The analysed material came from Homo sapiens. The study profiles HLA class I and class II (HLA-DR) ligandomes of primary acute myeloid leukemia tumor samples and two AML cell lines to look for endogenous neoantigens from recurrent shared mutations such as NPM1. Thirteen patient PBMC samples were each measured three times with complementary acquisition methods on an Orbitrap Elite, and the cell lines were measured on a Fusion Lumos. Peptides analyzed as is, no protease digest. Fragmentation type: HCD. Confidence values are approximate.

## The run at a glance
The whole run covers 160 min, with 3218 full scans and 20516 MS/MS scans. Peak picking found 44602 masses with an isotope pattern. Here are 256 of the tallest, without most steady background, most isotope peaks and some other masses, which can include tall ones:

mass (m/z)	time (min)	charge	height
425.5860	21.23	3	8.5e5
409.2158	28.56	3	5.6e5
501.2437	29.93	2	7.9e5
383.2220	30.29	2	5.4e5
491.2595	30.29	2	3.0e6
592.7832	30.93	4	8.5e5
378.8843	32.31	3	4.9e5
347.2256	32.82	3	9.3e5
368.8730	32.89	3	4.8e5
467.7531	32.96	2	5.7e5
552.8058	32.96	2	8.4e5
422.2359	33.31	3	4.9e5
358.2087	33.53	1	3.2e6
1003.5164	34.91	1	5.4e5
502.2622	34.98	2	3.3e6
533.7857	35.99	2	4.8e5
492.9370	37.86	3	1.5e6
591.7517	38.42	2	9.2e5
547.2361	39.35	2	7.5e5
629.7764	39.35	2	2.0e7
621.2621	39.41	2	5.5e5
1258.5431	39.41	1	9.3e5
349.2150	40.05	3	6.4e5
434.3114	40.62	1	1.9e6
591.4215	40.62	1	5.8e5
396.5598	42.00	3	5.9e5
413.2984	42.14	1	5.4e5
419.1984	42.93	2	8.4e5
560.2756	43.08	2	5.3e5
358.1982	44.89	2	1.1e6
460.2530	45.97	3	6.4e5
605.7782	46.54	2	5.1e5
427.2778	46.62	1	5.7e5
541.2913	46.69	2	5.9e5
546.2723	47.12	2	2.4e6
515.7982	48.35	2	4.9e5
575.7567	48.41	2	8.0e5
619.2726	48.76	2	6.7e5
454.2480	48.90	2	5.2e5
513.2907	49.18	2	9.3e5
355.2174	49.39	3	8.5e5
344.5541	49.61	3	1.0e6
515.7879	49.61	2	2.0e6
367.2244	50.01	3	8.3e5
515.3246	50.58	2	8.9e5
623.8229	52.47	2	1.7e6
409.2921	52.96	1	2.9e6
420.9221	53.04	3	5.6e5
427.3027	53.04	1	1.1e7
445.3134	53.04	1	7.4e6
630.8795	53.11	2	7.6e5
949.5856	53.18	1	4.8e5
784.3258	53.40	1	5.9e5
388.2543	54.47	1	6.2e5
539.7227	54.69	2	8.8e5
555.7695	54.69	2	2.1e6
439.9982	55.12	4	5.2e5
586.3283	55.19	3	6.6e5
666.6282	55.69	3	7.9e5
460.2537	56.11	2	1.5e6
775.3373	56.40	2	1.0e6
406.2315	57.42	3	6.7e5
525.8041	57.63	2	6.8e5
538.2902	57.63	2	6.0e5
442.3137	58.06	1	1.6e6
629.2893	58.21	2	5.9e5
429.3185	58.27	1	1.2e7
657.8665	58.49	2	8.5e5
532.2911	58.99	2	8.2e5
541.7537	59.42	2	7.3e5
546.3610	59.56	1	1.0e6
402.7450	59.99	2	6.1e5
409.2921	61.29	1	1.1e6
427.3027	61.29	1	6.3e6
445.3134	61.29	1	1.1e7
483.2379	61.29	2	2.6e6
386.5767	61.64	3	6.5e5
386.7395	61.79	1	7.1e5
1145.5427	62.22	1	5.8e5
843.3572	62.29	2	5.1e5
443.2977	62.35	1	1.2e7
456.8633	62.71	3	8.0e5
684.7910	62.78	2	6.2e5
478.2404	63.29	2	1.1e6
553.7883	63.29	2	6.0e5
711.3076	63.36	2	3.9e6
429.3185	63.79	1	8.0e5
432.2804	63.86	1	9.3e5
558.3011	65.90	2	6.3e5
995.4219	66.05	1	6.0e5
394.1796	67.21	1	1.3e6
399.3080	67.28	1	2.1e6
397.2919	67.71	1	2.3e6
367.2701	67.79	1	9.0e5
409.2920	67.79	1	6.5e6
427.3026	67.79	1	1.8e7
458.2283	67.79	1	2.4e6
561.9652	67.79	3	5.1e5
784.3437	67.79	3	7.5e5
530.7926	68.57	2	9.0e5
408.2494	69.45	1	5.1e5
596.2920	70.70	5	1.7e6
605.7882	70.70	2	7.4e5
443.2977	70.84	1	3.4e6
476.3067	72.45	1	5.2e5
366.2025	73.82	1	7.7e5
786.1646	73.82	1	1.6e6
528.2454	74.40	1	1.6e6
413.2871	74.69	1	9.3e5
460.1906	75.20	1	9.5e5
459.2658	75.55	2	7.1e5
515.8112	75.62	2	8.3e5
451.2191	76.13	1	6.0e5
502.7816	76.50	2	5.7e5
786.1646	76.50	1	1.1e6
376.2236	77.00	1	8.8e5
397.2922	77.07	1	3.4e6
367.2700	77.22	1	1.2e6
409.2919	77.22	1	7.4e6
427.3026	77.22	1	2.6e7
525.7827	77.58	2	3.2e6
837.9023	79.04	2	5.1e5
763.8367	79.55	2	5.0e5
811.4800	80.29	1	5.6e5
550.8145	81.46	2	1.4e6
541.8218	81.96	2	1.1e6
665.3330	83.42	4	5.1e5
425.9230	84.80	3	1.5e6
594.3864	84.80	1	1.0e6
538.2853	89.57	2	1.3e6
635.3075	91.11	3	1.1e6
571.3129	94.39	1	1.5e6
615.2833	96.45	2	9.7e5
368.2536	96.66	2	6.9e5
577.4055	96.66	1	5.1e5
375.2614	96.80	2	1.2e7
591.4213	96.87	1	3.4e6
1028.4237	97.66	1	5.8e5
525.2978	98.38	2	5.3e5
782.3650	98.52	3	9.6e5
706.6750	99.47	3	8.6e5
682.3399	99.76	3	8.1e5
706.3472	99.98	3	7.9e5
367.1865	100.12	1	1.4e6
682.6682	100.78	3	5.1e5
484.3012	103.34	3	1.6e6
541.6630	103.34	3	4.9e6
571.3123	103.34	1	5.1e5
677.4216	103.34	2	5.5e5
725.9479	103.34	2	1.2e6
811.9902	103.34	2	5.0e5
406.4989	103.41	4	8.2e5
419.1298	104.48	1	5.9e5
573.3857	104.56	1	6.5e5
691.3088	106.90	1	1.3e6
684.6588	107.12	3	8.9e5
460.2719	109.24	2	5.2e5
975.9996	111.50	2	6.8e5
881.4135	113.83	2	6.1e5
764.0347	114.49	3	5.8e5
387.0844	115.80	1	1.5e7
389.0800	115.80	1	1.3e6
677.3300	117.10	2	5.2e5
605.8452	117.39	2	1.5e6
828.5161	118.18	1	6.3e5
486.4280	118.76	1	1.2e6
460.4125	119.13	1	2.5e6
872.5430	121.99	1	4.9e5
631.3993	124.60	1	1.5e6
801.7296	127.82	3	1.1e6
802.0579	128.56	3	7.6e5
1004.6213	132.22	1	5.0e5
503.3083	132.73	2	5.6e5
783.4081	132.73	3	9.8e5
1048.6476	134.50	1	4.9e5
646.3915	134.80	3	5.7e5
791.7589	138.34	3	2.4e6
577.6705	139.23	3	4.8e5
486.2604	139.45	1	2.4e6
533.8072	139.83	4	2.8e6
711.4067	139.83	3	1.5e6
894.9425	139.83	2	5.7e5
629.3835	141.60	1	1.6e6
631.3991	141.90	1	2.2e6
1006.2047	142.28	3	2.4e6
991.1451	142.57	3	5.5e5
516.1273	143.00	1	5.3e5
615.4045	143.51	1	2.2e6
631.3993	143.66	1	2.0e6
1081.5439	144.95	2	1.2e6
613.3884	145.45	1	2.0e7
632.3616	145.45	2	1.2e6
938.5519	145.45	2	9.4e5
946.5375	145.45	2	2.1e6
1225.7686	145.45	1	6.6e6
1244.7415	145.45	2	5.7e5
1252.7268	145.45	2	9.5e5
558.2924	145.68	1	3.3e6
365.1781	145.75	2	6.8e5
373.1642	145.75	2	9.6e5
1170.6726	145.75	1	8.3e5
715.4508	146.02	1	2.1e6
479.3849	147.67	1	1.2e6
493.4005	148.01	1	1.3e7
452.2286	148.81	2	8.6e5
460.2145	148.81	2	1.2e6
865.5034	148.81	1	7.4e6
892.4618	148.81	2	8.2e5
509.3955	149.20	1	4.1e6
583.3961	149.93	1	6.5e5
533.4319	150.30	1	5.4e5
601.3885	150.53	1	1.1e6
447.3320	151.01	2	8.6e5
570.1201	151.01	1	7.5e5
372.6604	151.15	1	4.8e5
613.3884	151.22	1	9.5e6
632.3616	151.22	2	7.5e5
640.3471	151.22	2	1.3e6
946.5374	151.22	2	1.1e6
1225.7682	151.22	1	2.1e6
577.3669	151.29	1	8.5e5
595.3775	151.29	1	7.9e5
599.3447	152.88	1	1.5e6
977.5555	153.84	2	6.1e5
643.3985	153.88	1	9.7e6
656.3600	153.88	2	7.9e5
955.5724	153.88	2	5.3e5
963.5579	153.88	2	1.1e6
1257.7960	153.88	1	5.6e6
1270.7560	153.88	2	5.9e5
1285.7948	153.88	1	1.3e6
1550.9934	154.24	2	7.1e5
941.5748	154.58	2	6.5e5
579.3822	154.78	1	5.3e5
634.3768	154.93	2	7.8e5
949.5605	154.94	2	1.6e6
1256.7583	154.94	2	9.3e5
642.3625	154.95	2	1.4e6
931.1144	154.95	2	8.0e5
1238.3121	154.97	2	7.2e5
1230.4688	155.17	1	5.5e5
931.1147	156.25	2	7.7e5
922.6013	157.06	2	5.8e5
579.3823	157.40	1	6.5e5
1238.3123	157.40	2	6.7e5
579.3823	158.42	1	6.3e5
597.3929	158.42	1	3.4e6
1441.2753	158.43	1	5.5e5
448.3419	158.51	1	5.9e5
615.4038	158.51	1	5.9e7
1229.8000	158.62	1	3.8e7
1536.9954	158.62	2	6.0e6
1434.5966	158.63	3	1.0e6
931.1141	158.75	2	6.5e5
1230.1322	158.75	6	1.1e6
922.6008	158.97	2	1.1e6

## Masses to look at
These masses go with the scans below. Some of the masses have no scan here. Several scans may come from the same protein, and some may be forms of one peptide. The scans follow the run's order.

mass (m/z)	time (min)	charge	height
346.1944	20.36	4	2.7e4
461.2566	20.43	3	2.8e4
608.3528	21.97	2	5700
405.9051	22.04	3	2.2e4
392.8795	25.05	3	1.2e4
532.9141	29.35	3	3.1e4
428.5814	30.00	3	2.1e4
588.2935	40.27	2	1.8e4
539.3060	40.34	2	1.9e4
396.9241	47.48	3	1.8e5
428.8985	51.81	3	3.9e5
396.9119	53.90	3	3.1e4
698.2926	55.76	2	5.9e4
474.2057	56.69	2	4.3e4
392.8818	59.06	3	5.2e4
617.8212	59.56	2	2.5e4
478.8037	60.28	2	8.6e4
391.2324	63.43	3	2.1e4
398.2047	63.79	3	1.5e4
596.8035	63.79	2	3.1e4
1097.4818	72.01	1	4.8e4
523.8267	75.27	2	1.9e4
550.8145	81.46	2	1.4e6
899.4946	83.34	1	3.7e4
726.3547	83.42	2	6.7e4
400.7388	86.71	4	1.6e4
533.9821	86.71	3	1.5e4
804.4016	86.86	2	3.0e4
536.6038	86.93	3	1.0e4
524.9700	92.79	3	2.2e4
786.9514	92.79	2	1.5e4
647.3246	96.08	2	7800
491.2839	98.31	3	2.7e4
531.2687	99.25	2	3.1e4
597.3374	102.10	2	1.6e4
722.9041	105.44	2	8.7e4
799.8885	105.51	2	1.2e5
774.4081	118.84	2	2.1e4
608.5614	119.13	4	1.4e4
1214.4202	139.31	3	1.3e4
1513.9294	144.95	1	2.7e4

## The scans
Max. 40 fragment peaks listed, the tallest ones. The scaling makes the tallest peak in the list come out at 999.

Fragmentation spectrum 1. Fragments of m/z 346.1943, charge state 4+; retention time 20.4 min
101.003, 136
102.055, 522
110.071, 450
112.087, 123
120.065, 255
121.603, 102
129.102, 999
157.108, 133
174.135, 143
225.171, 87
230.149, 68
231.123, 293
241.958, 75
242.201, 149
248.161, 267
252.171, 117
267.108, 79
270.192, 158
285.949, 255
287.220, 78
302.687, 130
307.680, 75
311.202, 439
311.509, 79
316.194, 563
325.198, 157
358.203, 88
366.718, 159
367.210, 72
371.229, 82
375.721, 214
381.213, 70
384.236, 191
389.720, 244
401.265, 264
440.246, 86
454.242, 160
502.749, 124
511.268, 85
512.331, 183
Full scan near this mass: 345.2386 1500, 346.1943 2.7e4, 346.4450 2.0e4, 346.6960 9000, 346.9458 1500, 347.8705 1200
Labelled peaks:
- 120.065: y1
- 248.161: y2
- 270.192: b2
- 384.236: b3
- 512.331: b4
- 325.198: b5^2
- 389.720: b6^2
- 454.242: b7^2
- 511.268: b8^2
- 102.055: y1-H2O
- 230.149: y2-H2O
- 367.210: b3-NH3
- 316.194: b5-H2O^2
- 502.749: b8-NH3^2
- 242.201: a2
- 267.108: int HE
- 110.071: Imm-H
- 112.087: Imm-R-NH3
Top hit: RLNKHEENLKT
Confidence in the match: confident, 99%
Protein: Large ribosomal subunit protein uL29 (RPL35, P42766)

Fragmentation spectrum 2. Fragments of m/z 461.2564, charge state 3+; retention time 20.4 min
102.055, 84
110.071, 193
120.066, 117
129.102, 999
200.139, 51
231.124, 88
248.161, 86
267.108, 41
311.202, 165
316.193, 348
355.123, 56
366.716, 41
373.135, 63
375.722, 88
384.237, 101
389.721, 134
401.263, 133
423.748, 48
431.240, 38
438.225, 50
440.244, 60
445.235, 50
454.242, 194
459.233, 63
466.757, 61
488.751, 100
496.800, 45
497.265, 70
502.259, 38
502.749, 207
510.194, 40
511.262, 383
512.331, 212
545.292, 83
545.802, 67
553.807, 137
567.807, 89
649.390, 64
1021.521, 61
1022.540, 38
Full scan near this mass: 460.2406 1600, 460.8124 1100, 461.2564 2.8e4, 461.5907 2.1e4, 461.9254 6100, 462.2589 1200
The same neutral mass as scan 1, at another charge and at about the same time. The peaks in common include scan 1's b3, b4, b6^2, b7^2, b8^2, y1 and y2.
Labelled peaks:
- 120.066: y1
- 248.161: y2
- 384.237: b3
- 512.331: b4
- 649.390: b5
- 389.721: b6^2
- 454.242: b7^2
- 1021.521: b8
- 511.262: b8^2
- 567.807: b9^2
- 102.055: y1-H2O
- 316.193: b5-H2O^2
- 445.235: b7-H2O^2
- 502.259: b8-H2O^2
- 502.749: b8-NH3^2
- 267.108: int HE
- 355.123: int EEN-H2O
- 373.135: int EEN
- 510.194: int HEEN
- 110.071: Imm-H
Top hit: RLNKHEENLKT
Confidence in the match: confident, 99%
Protein: Large ribosomal subunit protein uL29 (RPL35, P42766)

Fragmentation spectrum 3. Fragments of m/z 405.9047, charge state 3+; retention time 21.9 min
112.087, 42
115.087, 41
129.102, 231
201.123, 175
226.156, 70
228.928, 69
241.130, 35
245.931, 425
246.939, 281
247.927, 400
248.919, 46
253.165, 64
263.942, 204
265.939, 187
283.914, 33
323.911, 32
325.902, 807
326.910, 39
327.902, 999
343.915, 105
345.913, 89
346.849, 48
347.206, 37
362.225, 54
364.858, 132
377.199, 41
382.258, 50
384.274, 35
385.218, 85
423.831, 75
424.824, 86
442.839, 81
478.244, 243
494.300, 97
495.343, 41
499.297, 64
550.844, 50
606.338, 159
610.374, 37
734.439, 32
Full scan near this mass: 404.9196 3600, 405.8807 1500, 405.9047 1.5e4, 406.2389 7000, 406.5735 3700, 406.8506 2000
Labelled peaks:
- 377.199: y3
- 478.244: y4
- 606.338: y5
- 734.439: y6
- 494.300: y8^2
- 550.844: y9^2
- 385.218: b3
- 610.374: b5
- 201.123: a2
- 112.087: Imm-R-NH3
Top hit: DLRPKKTRAM
Confidence in the match: confident, 99%
Protein: Large ribosomal subunit protein uL29 (RPL35, P42766)

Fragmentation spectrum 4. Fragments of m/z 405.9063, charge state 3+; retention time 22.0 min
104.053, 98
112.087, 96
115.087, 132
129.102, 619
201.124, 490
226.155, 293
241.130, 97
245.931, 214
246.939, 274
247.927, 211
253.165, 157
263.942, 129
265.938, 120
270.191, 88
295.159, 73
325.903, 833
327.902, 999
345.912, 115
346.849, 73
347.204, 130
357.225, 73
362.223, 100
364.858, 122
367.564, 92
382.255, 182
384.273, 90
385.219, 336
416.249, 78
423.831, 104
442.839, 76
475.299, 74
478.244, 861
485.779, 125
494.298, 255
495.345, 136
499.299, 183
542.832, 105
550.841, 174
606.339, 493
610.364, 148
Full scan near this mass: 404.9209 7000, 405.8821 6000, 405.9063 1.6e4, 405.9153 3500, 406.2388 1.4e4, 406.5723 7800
The same precursor as scan 3 and at about the same time. Recurring here: that scan's b3, b5, y4, y5, y8^2 and y9^2.
Labelled peaks:
- 478.244: y4
- 606.339: y5
- 416.249: y7^2
- 494.298: y8^2
- 550.841: y9^2
- 367.564: y9^3
- 385.219: b3
- 610.364: b5
- 295.159: y5-NH3^2
- 201.124: a2
- 357.225: a3
- 382.255: int RPK
- 104.053: Imm-M
- 112.087: Imm-R-NH3
Top hit: DLRPKKTRAM
Confidence in the match: confident, 99%
Protein: Large ribosomal subunit protein uL29 (RPL35, P42766)

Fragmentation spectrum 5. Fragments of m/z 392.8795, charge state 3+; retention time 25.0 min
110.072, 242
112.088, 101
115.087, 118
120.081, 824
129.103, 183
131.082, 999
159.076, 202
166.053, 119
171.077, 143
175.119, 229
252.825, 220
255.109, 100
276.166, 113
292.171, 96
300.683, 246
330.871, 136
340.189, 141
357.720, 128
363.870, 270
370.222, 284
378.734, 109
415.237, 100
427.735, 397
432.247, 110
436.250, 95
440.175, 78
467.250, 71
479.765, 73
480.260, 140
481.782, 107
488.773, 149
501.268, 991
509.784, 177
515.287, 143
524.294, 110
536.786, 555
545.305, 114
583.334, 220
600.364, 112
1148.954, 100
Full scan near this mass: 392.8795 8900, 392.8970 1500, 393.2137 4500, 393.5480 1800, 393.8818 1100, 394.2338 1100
Labelled peaks:
- 175.119: y1
- 276.166: y2
- 600.364: y5
- 300.683: y5^2
- 378.734: y6^2
- 436.250: y7^2
- 509.784: y8^2
- 340.189: y8^3
- 545.305: y9^2
- 363.870: y9^3
- 159.076: b2
- 415.237: y3-NH3
- 583.334: y5-NH3
- 292.171: y5-NH3^2
- 370.222: y6-NH3^2
- 427.735: y7-NH3^2
- 501.268: y8-NH3^2
- 536.786: y9-NH3^2
- 131.082: a2
- 112.088: Imm-R-NH3
- 120.081: Imm-F
Top hit: SAFDRPARTR
Confidence in the match: confident, 99%
Protein: Microtubule organization protein AKNA (AKNA, Q7Z591)

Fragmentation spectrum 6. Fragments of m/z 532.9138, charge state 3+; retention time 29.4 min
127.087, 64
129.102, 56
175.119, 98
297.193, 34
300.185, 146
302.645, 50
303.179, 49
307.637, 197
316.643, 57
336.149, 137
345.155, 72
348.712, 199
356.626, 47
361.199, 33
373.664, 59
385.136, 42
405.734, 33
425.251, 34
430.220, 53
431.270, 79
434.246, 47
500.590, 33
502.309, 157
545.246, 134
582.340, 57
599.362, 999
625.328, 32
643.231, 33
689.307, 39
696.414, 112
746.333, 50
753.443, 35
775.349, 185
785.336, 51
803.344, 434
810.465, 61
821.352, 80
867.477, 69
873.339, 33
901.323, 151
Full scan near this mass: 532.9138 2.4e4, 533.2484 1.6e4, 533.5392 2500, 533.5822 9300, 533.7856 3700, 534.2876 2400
Labelled peaks:
- 696.414: b8
- 348.712: b8^2
- 753.443: b9
- 810.465: b10
- 405.734: b10^2
- 867.477: b11
- 434.246: b11^2
- 127.087: b3-H2O^2
Top hit: AKAAVGPTGGGGGGDFDY
Confidence in the match: possible, 60%
Protein: CCAAT/enhancer-binding protein alpha (CEBPA, P49715), if the peptide is right

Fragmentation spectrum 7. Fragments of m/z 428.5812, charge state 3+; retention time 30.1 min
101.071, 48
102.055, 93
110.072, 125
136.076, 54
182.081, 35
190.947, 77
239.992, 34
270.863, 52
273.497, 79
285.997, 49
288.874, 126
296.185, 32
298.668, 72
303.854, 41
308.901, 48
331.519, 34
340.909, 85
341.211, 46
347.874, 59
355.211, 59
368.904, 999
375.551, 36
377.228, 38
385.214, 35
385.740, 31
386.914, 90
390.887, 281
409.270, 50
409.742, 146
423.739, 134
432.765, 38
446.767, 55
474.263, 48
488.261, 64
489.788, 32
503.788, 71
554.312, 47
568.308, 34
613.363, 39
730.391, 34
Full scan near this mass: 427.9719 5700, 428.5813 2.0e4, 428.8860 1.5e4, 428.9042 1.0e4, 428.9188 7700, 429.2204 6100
Labelled peaks:
- 730.391: y6
- 377.228: b6^2
- 296.185: b2-NH3
- 409.270: b3-NH3
- 446.767: b7-NH3^2
- 503.788: b8-NH3^2
- 568.308: b9-NH3^2
- 101.071: Imm-Q
- 102.055: Imm-E
Top hit: RRLQAQRNEL
Confidence in the match: possible, 60%
Protein: 26S proteasome regulatory subunit 8 (PSMC5, P62195), if the peptide is right

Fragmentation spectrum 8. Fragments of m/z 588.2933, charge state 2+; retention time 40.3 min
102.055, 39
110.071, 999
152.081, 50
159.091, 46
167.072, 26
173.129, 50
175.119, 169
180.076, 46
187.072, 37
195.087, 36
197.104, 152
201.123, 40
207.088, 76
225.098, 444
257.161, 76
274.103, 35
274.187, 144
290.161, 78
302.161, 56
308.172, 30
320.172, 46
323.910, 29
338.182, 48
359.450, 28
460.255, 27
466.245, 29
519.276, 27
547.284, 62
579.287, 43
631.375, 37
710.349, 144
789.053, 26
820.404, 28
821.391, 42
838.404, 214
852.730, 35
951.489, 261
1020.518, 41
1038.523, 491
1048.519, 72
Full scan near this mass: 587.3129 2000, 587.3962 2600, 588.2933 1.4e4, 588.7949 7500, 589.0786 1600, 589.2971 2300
Labelled peaks:
- 175.119: y1
- 274.187: y2
- 460.255: y4
- 547.284: y5
- 710.349: y6
- 838.404: y7
- 951.489: y8
- 1038.523: y9
- 225.098: b2
- 338.182: b3
- 466.245: b4
- 257.161: y2-NH3
- 820.404: y7-H2O
- 1020.518: y9-H2O
- 207.088: b2-H2O
- 320.172: b3-H2O
- 197.104: a2
- 579.287: precursor-H2O^2
- 173.129: int SI-CO
- 187.072: int GE
- 201.123: int SI
- 274.103: int SGE
- 102.055: Imm-E
- 110.071: Imm-H
Top hit: HSIQYSGEVR
Confidence in the match: confident, 99%
Protein: Catalase (CAT, P04040)

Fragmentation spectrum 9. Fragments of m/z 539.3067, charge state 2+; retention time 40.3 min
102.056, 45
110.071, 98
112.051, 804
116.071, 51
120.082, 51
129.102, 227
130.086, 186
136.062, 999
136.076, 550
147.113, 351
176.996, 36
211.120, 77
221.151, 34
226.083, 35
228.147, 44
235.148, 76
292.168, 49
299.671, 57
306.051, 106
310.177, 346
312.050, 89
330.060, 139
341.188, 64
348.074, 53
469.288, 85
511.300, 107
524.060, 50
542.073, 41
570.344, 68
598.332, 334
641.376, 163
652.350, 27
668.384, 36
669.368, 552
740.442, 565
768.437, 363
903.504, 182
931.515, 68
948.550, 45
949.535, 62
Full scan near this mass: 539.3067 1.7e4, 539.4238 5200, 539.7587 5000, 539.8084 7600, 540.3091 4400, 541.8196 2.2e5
Labelled peaks:
- 147.113: y1
- 310.177: y2
- 228.147: b2
- 469.288: b4
- 235.148: b4^2
- 598.332: b5
- 299.671: b5^2
- 669.368: b6
- 768.437: b7
- 129.102: y1-H2O
- 130.086: y1-NH3
- 292.168: y2-H2O
- 211.120: b2-NH3
- 652.350: b6-NH3
- 641.376: a6
- 740.442: a7
- 102.056: Imm-E
- 136.076: Imm-Y
Top hit: ARIQEAVYK
Confidence in the match: confident, 99%
Protein: Nuclear pore membrane glycoprotein 210 (NUP210, Q8TEM1)

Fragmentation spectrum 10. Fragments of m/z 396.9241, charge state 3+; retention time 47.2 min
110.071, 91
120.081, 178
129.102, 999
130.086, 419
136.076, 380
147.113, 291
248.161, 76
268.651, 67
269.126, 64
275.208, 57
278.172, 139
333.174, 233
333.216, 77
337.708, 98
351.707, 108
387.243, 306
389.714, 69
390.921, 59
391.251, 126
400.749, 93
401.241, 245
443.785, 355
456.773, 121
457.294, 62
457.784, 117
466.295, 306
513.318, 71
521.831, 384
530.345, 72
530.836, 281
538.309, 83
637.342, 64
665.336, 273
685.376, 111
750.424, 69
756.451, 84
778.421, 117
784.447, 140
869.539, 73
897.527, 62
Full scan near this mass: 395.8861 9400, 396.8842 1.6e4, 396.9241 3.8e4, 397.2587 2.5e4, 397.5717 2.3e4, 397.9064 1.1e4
Labelled peaks:
- 147.113: y1
- 275.208: y2
- 278.172: b4^2
- 351.707: b5^2
- 401.241: b6^2
- 457.784: b7^2
- 521.831: b8^2
- 129.102: y1-H2O
- 130.086: y1-NH3
- 269.126: b2-NH3
- 538.309: b4-NH3
- 685.376: b5-NH3
- 784.447: b6-NH3
- 897.527: b7-NH3
- 513.318: b8-NH3^2
- 390.921: precursor-H2O^3
- 391.251: precursor-NH3^3
- 120.081: Imm-F
Top hit: ERIRFVIKK
Confidence in the match: confident, 99%
Protein: General transcription factor II-I (GTF2I, P78347)

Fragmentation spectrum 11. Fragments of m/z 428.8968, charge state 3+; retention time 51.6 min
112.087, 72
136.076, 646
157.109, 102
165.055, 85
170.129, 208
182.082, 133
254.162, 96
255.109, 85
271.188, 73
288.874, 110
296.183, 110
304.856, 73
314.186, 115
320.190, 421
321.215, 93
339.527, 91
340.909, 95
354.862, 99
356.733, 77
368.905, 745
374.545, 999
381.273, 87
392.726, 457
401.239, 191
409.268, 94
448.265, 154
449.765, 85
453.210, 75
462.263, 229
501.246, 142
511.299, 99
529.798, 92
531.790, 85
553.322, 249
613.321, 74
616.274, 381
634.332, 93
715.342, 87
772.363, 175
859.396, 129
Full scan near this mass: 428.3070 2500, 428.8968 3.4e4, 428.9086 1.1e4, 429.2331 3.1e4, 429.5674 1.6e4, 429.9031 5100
Labelled peaks:
- 182.082: y1
- 501.246: y3
- 616.274: y4
- 715.342: y5
- 772.363: y6
- 859.396: y7
- 157.109: b2^2
- 392.726: b7^2
- 296.183: b2-NH3
- 409.268: b3-NH3
- 553.322: b5-NH3
- 462.263: b8-NH3^2
- 112.087: Imm-R-NH3
- 136.076: Imm-Y
Top hit: RRISGVDRYY
Confidence in the match: confident, 99%
Protein: NADH dehydrogenase [ubiquinone] 1 alpha subcomplex subunit 1 (NDUFA1, O15239)

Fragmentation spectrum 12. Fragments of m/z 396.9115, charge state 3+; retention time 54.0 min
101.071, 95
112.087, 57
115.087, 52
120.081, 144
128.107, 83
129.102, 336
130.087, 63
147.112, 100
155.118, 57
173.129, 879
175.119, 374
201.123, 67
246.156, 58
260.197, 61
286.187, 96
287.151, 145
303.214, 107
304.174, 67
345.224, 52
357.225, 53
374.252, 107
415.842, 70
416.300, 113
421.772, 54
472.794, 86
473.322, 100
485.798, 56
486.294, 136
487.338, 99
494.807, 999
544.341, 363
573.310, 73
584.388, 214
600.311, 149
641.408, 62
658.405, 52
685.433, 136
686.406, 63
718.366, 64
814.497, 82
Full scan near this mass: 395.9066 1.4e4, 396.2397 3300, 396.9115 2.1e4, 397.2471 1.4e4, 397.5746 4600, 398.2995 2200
Labelled peaks:
- 175.119: y1
- 303.214: y2
- 416.300: y3
- 487.338: y4
- 584.388: y5
- 685.433: y6
- 494.807: y8^2
- 544.341: y9^2
- 201.123: b2
- 286.187: y2-NH3
- 485.798: y8-H2O^2
- 486.294: y8-NH3^2
- 173.129: a2
- 304.174: int FR
- 112.087: Imm-R-NH3
- 120.081: Imm-F
Top hit: TVFRTPAIKR
Confidence in the match: confident, 99%
Protein: Transcriptional activator Myb (MYB, P10242)
Further peaks fit a co-eluting peptide: SRIQDLVARK, charge 3, m/z 395.91; its peaks: y1 147.112, b3 357.225, y3 374.252, y4 473.322, b5 600.311

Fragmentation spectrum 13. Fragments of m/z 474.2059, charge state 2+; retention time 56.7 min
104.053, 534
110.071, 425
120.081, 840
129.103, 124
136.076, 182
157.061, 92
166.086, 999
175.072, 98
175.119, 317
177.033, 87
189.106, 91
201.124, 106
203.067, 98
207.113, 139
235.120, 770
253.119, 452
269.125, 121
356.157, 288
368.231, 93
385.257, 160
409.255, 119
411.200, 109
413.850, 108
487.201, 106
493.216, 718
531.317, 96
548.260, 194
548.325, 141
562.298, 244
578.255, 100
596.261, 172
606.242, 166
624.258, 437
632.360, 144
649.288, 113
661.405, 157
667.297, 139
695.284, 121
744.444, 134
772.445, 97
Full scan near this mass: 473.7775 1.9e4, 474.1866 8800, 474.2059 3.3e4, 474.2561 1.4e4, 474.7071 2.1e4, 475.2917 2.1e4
Labelled peaks:
- 166.086: y1
- 253.119: y2
- 235.120: b2
- 493.216: b5
- 624.258: b6
- 606.242: b6-H2O
- 596.261: a6
- 356.157: int PSGN
- 487.201: int PSGNM
- 104.053: Imm-M
- 110.071: Imm-H
- 120.081: Imm-F
Top hit: HPSGNMASF
Confidence in the match: confident, 99%
Protein: Retinoic acid receptor RXR-alpha (RXRA, P19793)

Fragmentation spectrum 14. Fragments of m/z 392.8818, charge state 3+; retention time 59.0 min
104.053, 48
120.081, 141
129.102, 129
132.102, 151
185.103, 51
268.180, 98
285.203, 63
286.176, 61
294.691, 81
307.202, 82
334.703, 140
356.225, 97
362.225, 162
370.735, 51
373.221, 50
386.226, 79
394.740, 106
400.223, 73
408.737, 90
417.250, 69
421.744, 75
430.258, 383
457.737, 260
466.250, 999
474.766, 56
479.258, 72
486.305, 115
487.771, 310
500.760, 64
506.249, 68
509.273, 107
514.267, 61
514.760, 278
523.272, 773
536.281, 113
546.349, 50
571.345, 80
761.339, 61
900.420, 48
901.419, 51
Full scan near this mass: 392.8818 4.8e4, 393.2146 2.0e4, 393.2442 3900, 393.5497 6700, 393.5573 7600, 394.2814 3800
Labelled peaks:
- 132.102: y1
- 285.203: b2
- 294.691: b4^2
- 408.737: b6^2
- 466.250: b7^2
- 523.272: b8^2
- 268.180: b2-NH3
- 571.345: b4-NH3
- 286.176: b4-NH3^2
- 334.703: b5-NH3^2
- 400.223: b6-NH3^2
- 457.737: b7-NH3^2
- 514.267: b8-H2O^2
- 514.760: b8-NH3^2
- 104.053: Imm-M
- 120.081: Imm-F
Top hit: KRFRPMDNL
Confidence in the match: confident, 99%
Protein: Structural maintenance of chromosomes protein 1A (SMC1A, Q14683)

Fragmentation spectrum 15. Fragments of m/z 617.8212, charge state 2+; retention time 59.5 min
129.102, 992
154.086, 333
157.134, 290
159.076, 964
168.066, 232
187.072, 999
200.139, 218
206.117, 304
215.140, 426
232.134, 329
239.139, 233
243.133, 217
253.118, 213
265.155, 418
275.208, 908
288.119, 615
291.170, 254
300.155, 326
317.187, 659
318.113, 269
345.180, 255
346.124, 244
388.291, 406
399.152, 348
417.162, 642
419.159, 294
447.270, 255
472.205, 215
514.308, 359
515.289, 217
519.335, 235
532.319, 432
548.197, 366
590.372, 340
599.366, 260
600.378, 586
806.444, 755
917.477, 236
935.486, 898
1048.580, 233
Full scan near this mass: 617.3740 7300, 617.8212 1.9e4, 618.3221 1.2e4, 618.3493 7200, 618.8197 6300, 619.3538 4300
Labelled peaks:
- 275.208: y2
- 388.291: y3
- 519.335: y4
- 590.372: y5
- 806.444: y7
- 935.486: y8
- 1048.580: y9
- 187.072: b2
- 300.155: b3
- 129.102: y1-H2O
- 917.477: y8-H2O
- 159.076: a2
- 288.119: int TDA
- 318.113: int DAM
- 346.124: int ETD
- 417.162: int ETDA
- 419.159: int TDAM
Top hit: DAIETDAMIKK
Confidence in the match: confident, 99%
Protein: Replication factor C subunit 1 (RFC1, P35251)

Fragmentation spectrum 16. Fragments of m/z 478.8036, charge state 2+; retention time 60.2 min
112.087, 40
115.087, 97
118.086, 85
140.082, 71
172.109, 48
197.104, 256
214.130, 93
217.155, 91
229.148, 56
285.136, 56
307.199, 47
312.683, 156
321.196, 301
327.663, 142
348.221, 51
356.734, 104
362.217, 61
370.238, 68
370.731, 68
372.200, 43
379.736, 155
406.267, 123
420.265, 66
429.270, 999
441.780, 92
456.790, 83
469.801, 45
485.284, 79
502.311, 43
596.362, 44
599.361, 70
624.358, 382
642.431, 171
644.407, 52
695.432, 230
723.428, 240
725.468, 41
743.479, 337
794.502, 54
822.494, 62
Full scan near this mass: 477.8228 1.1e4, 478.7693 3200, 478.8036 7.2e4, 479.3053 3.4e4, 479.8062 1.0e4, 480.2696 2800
Labelled peaks:
- 118.086: y1
- 217.155: y2
- 642.431: y6
- 743.479: y7
- 214.130: b2
- 372.200: b4
- 485.284: b5
- 321.196: b6^2
- 370.731: b7^2
- 420.265: b8^2
- 725.468: y7-H2O
- 441.780: y8-NH3^2
- 197.104: b2-NH3
- 624.358: b6-NH3
- 312.683: b6-NH3^2
- 723.428: b7-NH3
- 362.217: b7-NH3^2
- 822.494: b8-NH3
- 469.801: precursor-H2O^2
- 112.087: Imm-R-NH3
Top hit: GRTGLRVVV
Confidence in the match: confident, 99%
Protein: Nuclear pore membrane glycoprotein 210 (NUP210, Q8TEM1)

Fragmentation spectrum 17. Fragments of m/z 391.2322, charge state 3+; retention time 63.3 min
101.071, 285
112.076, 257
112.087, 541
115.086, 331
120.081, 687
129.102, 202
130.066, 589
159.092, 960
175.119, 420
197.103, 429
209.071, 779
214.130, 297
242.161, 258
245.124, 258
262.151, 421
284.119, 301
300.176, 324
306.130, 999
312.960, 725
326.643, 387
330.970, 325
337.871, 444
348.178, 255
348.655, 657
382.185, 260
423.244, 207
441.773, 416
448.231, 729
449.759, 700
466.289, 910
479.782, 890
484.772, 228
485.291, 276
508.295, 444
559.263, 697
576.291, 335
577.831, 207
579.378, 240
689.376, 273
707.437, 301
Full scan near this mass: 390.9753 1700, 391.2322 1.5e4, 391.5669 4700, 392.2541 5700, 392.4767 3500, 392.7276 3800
Labelled peaks:
- 175.119: y1
- 262.151: y2
- 448.231: y3
- 576.291: y4
- 689.376: y5
- 423.244: y6^2
- 479.782: y7^2
- 214.130: b2
- 242.161: b4^2
- 245.124: y2-NH3
- 559.263: y4-NH3
- 197.103: b2-NH3
- 466.289: b4-NH3
- 579.378: b5-NH3
- 707.437: b6-NH3
- 101.071: Imm-Q
- 112.087: Imm-R-NH3
- 159.092: Imm-W
Top hit: GRIRLQWSR
Confidence in the match: confident, 99%
Protein: Brefeldin A-inhibited guanine nucleotide-exchange protein 1 (ARFGEF1, Q9Y6D6)

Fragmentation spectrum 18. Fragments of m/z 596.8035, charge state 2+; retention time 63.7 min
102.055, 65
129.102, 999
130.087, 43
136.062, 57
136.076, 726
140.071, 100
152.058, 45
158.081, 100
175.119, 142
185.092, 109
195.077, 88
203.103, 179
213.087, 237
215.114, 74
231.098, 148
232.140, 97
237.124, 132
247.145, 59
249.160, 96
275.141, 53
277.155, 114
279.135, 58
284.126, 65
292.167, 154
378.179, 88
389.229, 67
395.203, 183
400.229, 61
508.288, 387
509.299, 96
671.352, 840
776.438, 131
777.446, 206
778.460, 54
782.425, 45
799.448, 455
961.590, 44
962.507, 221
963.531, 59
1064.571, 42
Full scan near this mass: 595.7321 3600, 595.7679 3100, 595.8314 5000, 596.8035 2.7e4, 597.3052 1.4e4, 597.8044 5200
Labelled peaks:
- 175.119: y1
- 232.140: y2
- 395.203: y3
- 508.288: y4
- 671.352: y5
- 799.448: y6
- 400.229: y6^2
- 962.507: y7
- 231.098: b2
- 215.114: y2-NH3
- 378.179: y3-NH3
- 782.425: y6-NH3
- 213.087: b2-H2O
- 102.055: a1
- 203.103: a2
- 249.160: int YL-CO
- 277.155: int YL
- 292.167: int YK
- 136.076: Imm-Y
Top hit: ETYKYLYGR
Confidence in the match: confident, 99%
Protein: Ras suppressor protein 1 (RSU1, Q15404)

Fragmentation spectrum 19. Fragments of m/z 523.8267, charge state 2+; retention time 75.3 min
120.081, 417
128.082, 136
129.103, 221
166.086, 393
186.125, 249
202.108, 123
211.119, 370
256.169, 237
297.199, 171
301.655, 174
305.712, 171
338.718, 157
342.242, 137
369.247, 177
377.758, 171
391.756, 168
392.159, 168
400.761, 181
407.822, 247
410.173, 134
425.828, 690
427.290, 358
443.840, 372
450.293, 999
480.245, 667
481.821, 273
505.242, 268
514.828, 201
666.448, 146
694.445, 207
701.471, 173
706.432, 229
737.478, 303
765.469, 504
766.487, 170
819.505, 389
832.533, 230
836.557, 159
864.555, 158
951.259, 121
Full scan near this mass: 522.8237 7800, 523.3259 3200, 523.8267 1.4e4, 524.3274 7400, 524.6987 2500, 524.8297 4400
Labelled peaks: none
Top hit: no peptide assigned

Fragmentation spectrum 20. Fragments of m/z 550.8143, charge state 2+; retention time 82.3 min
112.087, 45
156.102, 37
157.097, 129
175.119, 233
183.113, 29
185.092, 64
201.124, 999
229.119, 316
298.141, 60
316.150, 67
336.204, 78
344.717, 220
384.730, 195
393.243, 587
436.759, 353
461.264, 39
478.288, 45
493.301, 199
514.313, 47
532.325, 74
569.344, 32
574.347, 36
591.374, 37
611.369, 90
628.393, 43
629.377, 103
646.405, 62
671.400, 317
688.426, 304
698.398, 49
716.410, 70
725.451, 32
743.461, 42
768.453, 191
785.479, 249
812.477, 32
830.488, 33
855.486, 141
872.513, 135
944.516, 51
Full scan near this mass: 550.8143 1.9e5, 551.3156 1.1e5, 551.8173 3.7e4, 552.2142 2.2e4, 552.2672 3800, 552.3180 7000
Labelled peaks:
- 175.119: y1
- 478.288: y3
- 591.374: y4
- 688.426: y5
- 344.717: y5^2
- 785.479: y6
- 393.243: y6^2
- 872.513: y7
- 436.759: y7^2
- 493.301: y8^2
- 229.119: b2
- 316.150: b3
- 461.264: y3-NH3
- 574.347: y4-NH3
- 671.400: y5-NH3
- 336.204: y5-NH3^2
- 768.453: y6-NH3
- 384.730: y6-NH3^2
- 855.486: y7-NH3
- 298.141: b3-H2O
- 201.124: a2
- 157.097: int SP-CO
- 185.092: int SP
- 514.313: int PIFR
- 611.369: int PPIFR
- 112.087: Imm-R-NH3
Top hit: DISPPIFRR
Confidence in the match: confident, 99%
Protein: Src-like-adapter (SLA, Q13239)

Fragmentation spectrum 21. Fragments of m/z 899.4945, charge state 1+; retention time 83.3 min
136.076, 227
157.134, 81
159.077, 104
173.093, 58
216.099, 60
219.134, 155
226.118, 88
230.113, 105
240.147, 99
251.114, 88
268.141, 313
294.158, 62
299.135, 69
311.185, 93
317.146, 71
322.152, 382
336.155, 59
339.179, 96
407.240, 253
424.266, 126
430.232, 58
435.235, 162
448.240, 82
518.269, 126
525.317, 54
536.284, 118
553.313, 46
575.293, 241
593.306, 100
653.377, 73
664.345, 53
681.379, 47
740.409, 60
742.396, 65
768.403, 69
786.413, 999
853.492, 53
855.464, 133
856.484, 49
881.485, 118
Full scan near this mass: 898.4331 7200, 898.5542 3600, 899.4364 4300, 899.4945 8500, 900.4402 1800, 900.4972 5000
Labelled peaks:
- 219.134: y2
- 448.240: y5
- 268.141: b2
- 339.179: b3
- 553.313: b5
- 681.379: b7
- 768.403: b8
- 430.232: y5-H2O
- 435.235: b4-NH3
- 536.284: b5-NH3
- 593.306: b6-NH3
- 664.345: b7-NH3
- 240.147: a2
- 311.185: a3
- 525.317: a5
- 653.377: a7
- 740.409: a8
- 881.485: precursor-H2O
- 216.099: int GAS
- 230.113: int TGA
- 317.146: int TGAS
Top hit: [-17.0265]-QRAITGASL
Confidence in the match: confident, 99%
Protein: Large ribosomal subunit protein eL24 (RPL24, P83731)

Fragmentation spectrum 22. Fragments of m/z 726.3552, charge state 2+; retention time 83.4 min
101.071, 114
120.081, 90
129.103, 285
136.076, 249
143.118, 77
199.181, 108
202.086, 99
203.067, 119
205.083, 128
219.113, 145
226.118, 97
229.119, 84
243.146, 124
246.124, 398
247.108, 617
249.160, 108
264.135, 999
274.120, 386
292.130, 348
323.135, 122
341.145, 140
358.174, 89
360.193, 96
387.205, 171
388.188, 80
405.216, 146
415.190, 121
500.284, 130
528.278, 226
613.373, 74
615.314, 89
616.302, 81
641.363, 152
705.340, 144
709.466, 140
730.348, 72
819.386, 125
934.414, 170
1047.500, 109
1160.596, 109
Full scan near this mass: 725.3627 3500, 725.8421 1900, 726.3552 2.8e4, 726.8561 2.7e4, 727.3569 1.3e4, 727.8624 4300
Labelled peaks:
- 205.083: y2
- 705.340: y7
- 819.386: y8
- 934.414: y9
- 1047.500: y10
- 292.130: b2
- 405.216: b3
- 1160.596: b10
- 274.120: b2-H2O
- 387.205: b3-H2O
- 388.188: b3-NH3
- 500.284: b4-H2O
- 615.314: b5-H2O
- 616.302: b5-NH3
- 730.348: b6-NH3
- 101.071: a1
- 264.135: a2
- 203.067: int DS
- 229.119: int ID
- 243.146: int NK
- 358.174: int DNK
- 136.076: Imm-Y
Top hit: QYIIDNKGIDSDA
Confidence in the match: confident, 99%
Protein: Cathepsin S (CTSS, P25774)

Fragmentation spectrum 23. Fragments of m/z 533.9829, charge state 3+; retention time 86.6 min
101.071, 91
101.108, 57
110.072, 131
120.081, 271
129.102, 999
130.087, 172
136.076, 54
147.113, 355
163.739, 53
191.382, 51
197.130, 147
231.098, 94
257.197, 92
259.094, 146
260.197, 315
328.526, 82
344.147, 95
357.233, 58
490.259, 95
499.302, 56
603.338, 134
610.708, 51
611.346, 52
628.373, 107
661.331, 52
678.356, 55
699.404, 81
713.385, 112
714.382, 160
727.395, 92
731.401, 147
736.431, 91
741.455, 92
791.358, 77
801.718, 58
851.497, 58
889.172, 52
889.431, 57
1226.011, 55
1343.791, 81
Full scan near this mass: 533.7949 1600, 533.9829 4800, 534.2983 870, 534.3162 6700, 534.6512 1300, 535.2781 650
Labelled peaks:
- 147.113: y1
- 260.197: y2
- 490.259: y4
- 603.338: y5
- 731.401: y6
- 736.431: y12^2
- 257.197: b2
- 129.102: b2^2
- 628.373: b5
- 741.455: b6
- 499.302: b8^2
- 130.087: y1-NH3
- 713.385: y6-H2O
- 714.382: y6-NH3
- 611.346: b5-NH3
- 101.108: a1
- 231.098: int EE-CO
- 259.094: int EE
- 344.147: int LDD
- 101.071: Imm-Q
Top hit: KKEELLKQLDDLK
Confidence in the match: confident, 99%
Protein: Large ribosomal subunit protein uL29 (RPL35, P42766)

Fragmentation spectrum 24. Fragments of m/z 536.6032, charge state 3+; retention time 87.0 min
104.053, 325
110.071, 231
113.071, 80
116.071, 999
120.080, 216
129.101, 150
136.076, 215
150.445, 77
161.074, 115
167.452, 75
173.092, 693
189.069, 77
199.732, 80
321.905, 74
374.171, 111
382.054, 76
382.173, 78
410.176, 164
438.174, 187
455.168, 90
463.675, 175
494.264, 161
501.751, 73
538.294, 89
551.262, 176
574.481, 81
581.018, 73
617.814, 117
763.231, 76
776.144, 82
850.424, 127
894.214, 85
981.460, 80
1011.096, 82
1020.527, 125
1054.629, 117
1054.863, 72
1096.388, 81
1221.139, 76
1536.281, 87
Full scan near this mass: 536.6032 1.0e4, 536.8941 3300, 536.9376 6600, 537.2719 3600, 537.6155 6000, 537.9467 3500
Labelled peaks:
- 116.071: y1
- 173.092: y2
- 438.174: b4
- 551.262: b5
- 850.424: b8
- 1020.527: b10
- 161.074: int GM-CO
- 189.069: int GM
- 104.053: Imm-M
- 110.071: Imm-H
Top hit: DANHLNKGIGMGNIGP
Confidence in the match: probable, 90%
Protein: Heterogeneous nuclear ribonucleoprotein M (HNRNPM, P52272)

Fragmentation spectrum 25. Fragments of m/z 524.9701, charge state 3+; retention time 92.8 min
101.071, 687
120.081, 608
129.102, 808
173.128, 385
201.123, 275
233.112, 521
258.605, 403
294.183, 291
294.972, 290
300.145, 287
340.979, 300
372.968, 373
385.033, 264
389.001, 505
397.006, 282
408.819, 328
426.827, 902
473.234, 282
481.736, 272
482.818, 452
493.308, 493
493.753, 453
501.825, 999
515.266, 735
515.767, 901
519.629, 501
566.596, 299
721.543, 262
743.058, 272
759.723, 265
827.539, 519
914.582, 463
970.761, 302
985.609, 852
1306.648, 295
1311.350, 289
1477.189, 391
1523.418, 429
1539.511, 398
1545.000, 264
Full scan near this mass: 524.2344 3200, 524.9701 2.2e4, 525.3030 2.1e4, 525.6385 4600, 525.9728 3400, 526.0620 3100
Labelled peaks:
- 233.112: y2
- 827.539: b8
- 985.609: b10
- 493.308: b10^2
- 101.071: Imm-Q
Top hit: KTGKLVSLSAQNLVD
Confidence in the match: probable, 90%
Protein: Cathepsin S (CTSS, P25774)

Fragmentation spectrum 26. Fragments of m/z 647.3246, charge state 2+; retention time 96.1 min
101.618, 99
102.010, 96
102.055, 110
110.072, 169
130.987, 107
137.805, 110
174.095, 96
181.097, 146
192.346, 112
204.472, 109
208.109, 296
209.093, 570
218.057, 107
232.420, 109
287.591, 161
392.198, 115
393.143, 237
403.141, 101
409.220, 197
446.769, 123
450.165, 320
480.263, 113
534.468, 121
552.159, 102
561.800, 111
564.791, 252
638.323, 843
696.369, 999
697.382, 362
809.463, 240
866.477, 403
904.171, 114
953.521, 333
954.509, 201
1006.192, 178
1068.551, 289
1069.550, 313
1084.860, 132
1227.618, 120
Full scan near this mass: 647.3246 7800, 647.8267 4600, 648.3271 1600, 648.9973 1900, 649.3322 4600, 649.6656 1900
Labelled peaks:
- 409.220: y3
- 696.369: y6
- 809.463: y7
- 866.477: y8
- 953.521: y9
- 1068.551: y10
- 564.791: b11^2
- 392.198: y3-NH3
- 208.109: b2-H2O
- 209.093: b2-NH3
- 638.323: precursor-H2O^2
- 1069.550: y10+i
Top hit: QPDSGISSIRSF
Confidence in the match: confident, 99%
Protein: Dolichyl-diphosphooligosaccharide--protein glycosyltransferase subunit 1 (RPN1, P04843)

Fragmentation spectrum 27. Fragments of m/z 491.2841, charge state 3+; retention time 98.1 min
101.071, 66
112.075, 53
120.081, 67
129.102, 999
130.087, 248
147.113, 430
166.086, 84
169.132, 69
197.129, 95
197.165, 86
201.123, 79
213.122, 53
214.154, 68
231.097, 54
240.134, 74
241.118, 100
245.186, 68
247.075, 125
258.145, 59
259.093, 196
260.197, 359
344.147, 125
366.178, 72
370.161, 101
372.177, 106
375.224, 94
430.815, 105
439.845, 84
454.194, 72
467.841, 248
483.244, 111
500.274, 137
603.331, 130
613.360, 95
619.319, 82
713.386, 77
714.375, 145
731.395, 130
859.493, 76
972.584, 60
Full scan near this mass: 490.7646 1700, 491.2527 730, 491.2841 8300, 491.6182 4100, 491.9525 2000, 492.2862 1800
Compared with scan 23, this peptide measures about 128.10 Da lighter. Recurring here: that scan's y1, y2, y5 and y6. Shifted by that mass: scan 23's b5 to 500.274 (b4 here), b6 to 613.360 (b5 here).
Labelled peaks:
- 147.113: y1
- 260.197: y2
- 375.224: y3
- 603.331: y5
- 731.395: y6
- 859.493: y7
- 972.584: y8
- 258.145: b2
- 500.274: b4
- 613.360: b5
- 129.102: y1-H2O
- 130.087: y1-NH3
- 713.386: y6-H2O
- 714.375: y6-NH3
- 240.134: b2-H2O
- 241.118: b2-NH3
- 370.161: b3-NH3
- 483.244: b4-NH3
- 231.097: int EE-CO
- 259.093: int EE
- 344.147: int LDD
- 372.177: int EEL
- 101.071: Imm-Q
Top hit: KEELLKQLDDLK
Confidence in the match: confident, 99%
Protein: Large ribosomal subunit protein uL29 (RPL35, P42766)

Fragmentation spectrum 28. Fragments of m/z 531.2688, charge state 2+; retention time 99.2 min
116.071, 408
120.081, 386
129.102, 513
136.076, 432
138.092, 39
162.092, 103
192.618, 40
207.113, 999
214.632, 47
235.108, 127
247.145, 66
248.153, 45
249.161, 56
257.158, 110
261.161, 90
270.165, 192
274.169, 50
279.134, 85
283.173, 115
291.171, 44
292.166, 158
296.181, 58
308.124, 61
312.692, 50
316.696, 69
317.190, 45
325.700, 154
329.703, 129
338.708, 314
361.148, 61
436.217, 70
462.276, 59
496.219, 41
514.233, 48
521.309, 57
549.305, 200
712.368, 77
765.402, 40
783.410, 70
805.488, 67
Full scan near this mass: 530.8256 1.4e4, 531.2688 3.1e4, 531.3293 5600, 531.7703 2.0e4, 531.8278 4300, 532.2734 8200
Labelled peaks:
- 116.071: y1
- 279.134: y2
- 235.108: b2
- 783.410: b7
- 361.148: b4-H2O
- 765.402: b7-H2O
- 207.113: a2
- 292.166: int YK
- 308.124: int SGY
- 436.217: int SGYK
- 120.081: Imm-F
- 136.076: Imm-Y
Top hit: SFSGYKIYP
Confidence in the match: probable, 90%
Protein: Large ribosomal subunit protein eL24 (RPL24, P83731)

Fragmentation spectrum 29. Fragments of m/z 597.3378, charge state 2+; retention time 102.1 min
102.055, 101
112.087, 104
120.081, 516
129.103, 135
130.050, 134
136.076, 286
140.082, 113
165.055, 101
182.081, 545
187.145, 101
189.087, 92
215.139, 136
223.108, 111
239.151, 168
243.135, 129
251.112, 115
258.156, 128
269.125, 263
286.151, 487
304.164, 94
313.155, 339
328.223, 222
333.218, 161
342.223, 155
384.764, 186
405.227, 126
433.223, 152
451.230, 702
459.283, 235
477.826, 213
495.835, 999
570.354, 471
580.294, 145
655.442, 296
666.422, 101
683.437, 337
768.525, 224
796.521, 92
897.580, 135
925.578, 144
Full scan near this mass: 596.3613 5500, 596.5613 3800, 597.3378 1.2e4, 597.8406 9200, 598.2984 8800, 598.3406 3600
Labelled peaks:
- 182.081: y1
- 570.354: b4
- 683.437: b5
- 342.223: b5^2
- 796.521: b6
- 925.578: b7
- 239.151: b2-NH3
- 333.218: b5-H2O^2
- 655.442: a5
- 768.525: a6
- 102.055: Imm-E
- 112.087: Imm-R-NH3
- 136.076: Imm-Y
Top hit: VRWKIIESY
Confidence in the match: confident, 99%
Protein: Macrophage colony-stimulating factor 1 receptor (CSF1R, P07333)

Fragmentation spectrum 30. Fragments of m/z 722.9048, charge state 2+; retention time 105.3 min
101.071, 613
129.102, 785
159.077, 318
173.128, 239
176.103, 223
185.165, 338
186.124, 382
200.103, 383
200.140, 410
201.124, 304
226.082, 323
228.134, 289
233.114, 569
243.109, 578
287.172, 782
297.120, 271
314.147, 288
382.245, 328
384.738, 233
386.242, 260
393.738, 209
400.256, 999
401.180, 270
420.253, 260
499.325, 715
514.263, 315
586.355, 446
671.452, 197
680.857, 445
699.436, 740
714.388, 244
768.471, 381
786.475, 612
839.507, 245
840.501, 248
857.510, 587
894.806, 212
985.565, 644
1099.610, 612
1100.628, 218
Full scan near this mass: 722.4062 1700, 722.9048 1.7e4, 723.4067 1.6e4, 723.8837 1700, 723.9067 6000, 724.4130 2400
Against scan 25, the neutral mass is about 128.09 Da lighter. Shared peaks include scan 25's y2. Shifted by that mass: scan 25's b8 to 699.436 (b7 here), b10 to 857.510 (b9 here).
Labelled peaks:
- 233.114: y2
- 159.077: b2
- 287.172: b3
- 400.256: b4
- 499.325: b5
- 586.355: b6
- 699.436: b7
- 786.475: b8
- 393.738: b8^2
- 857.510: b9
- 985.565: b10
- 1099.610: b11
- 382.245: b4-H2O
- 768.471: b8-H2O
- 384.738: b8-H2O^2
- 839.507: b9-H2O
- 420.253: b9-H2O^2
- 714.388: precursor-NH3^2
- 173.128: int SL-CO
- 186.124: int GK
- 200.103: int AQ
- 200.140: int NL-CO
- 201.124: int SL
- 228.134: int NL
- 243.109: int QN
- 314.147: int AQN
- 401.180: int SAQN
- 101.071: Imm-Q
Top hit: TGKLVSLSAQNLVD
Confidence in the match: confident, 99%
Protein: Cathepsin S (CTSS, P25774)

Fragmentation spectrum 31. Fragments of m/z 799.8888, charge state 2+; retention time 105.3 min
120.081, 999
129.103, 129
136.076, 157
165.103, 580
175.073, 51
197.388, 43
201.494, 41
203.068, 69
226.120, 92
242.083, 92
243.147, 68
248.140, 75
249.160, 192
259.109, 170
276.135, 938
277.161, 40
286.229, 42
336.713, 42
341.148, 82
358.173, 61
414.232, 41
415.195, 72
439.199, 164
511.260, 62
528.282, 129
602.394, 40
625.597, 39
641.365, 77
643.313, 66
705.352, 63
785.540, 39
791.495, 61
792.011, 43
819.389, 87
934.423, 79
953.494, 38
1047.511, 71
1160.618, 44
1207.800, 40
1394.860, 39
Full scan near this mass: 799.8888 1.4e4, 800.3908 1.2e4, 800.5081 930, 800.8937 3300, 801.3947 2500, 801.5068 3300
Relative to scan 22, the neutral mass is about 147.07 Da heavier. Recurring here: that scan's y7, y8, y9 and y10. Moved by the same mass: that scan's b2 to 439.199 (b3 here).
Labelled peaks:
- 705.352: y7
- 819.389: y8
- 934.423: y9
- 1047.511: y10
- 276.135: b2
- 439.199: b3
- 259.109: b2-NH3
- 248.140: a2
- 175.073: int DS-CO
- 203.068: int DS
- 243.147: int NK
- 358.173: int DNK
- 415.195: int DNKG
- 120.081: Imm-F
- 136.076: Imm-Y
Top hit: FQYIIDNKGIDSDA
Confidence in the match: probable, 90%
Protein: Cathepsin S (CTSS, P25774)

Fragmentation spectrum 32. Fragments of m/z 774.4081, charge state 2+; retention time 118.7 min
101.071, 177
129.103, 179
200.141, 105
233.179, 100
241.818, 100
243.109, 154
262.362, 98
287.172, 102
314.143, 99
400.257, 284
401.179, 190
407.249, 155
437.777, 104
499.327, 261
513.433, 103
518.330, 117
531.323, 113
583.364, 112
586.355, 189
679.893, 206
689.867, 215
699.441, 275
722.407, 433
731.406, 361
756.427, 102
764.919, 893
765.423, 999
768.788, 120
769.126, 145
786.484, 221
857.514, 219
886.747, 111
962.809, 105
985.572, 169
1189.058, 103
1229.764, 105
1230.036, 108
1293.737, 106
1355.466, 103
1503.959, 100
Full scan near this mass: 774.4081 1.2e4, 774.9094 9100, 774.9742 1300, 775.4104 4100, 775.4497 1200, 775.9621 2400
Compared with scan 30, this peptide measures about 103.01 Da heavier. Recurring here: scan 30's b3, b4, b5, b6, b7, b8, b9 and b10.
Labelled peaks:
- 287.172: b3
- 400.257: b4
- 499.327: b5
- 586.355: b6
- 699.441: b7
- 786.484: b8
- 857.514: b9
- 985.572: b10
- 401.179: int SAQN
- 101.071: Imm-Q
Top hit: TGKLVSLSAQNLVDC
Confidence in the match: confident, 99%
Protein: Cathepsin S (CTSS, P25774)

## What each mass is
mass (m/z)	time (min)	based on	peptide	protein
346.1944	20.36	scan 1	RLNKHEENLKT	RPL35
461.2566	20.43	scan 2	RLNKHEENLKT	RPL35
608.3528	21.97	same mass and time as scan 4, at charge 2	DLRPKKTRAM	RPL35
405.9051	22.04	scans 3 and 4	DLRPKKTRAM	RPL35
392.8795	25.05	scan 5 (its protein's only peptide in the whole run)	SAFDRPARTR	AKNA (rests on one peptide)
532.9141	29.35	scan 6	AKAAVGPTGGGGGGDFDY (uncertain)	CEBPA, if the peptide is right
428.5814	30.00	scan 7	RRLQAQRNEL (uncertain)	PSMC5, if the peptide is right
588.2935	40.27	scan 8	HSIQYSGEVR	CAT
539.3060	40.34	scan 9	ARIQEAVYK	NUP210
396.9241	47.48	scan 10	ERIRFVIKK	GTF2I
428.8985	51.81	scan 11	RRISGVDRYY	NDUFA1
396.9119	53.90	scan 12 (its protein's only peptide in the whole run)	TVFRTPAIKR	MYB (rests on one peptide)
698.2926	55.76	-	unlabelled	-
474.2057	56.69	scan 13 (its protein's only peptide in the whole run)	HPSGNMASF	RXRA (rests on one peptide)
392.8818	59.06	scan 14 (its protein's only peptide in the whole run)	KRFRPMDNL	SMC1A (rests on one peptide)
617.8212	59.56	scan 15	DAIETDAMIKK	RFC1
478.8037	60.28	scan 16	GRTGLRVVV	NUP210
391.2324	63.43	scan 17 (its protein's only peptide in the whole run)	GRIRLQWSR	ARFGEF1 (rests on one peptide)
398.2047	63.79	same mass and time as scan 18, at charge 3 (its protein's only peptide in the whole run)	ETYKYLYGR	RSU1 (rests on one peptide)
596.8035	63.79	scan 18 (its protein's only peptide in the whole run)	ETYKYLYGR	RSU1 (rests on one peptide)
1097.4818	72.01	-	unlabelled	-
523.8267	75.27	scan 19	unlabelled	-
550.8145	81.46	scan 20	DISPPIFRR	SLA
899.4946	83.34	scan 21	[-17.0265]-QRAITGASL	RPL24
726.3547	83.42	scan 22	QYIIDNKGIDSDA	CTSS
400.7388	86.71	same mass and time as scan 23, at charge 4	KKEELLKQLDDLK	RPL35
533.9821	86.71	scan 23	KKEELLKQLDDLK	RPL35
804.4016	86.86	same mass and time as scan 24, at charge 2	DANHLNKGIGMGNIGP	HNRNPM
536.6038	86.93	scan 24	DANHLNKGIGMGNIGP	HNRNPM
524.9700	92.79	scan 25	KTGKLVSLSAQNLVD	CTSS
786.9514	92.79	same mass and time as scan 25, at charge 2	KTGKLVSLSAQNLVD	CTSS
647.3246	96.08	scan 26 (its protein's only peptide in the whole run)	QPDSGISSIRSF	RPN1 (rests on one peptide)
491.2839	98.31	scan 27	KEELLKQLDDLK	RPL35
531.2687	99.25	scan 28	SFSGYKIYP	RPL24
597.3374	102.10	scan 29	VRWKIIESY	CSF1R
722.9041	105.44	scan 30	TGKLVSLSAQNLVD	CTSS
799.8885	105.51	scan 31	FQYIIDNKGIDSDA	CTSS
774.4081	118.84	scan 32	TGKLVSLSAQNLVDC	CTSS
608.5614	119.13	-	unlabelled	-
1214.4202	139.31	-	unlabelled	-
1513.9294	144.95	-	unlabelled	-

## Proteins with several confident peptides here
- Scans 1, 2, 3, 4, 23 and 27: 4 peptides of Large ribosomal subunit protein uL29 (RPL35, P42766). These scans cover residues 13-25, 82-91 and 94-104 of its 123 residues.
- Scans 9 and 16: 2 peptides of Nuclear pore membrane glycoprotein 210 (NUP210, Q8TEM1). These scans cover residues 220-228 and 1249-1257 of its 1887 residues.
- Scans 21 and 28: 2 peptides of Large ribosomal subunit protein eL24 (RPL24, P83731). These scans cover residues 7-15 and 79-87 of its 157 residues.
- Scans 22, 25, 30, 31 and 32: 5 peptides of Cathepsin S (CTSS, P25774). These scans cover residues 155-170 and 189-202 of its 331 residues.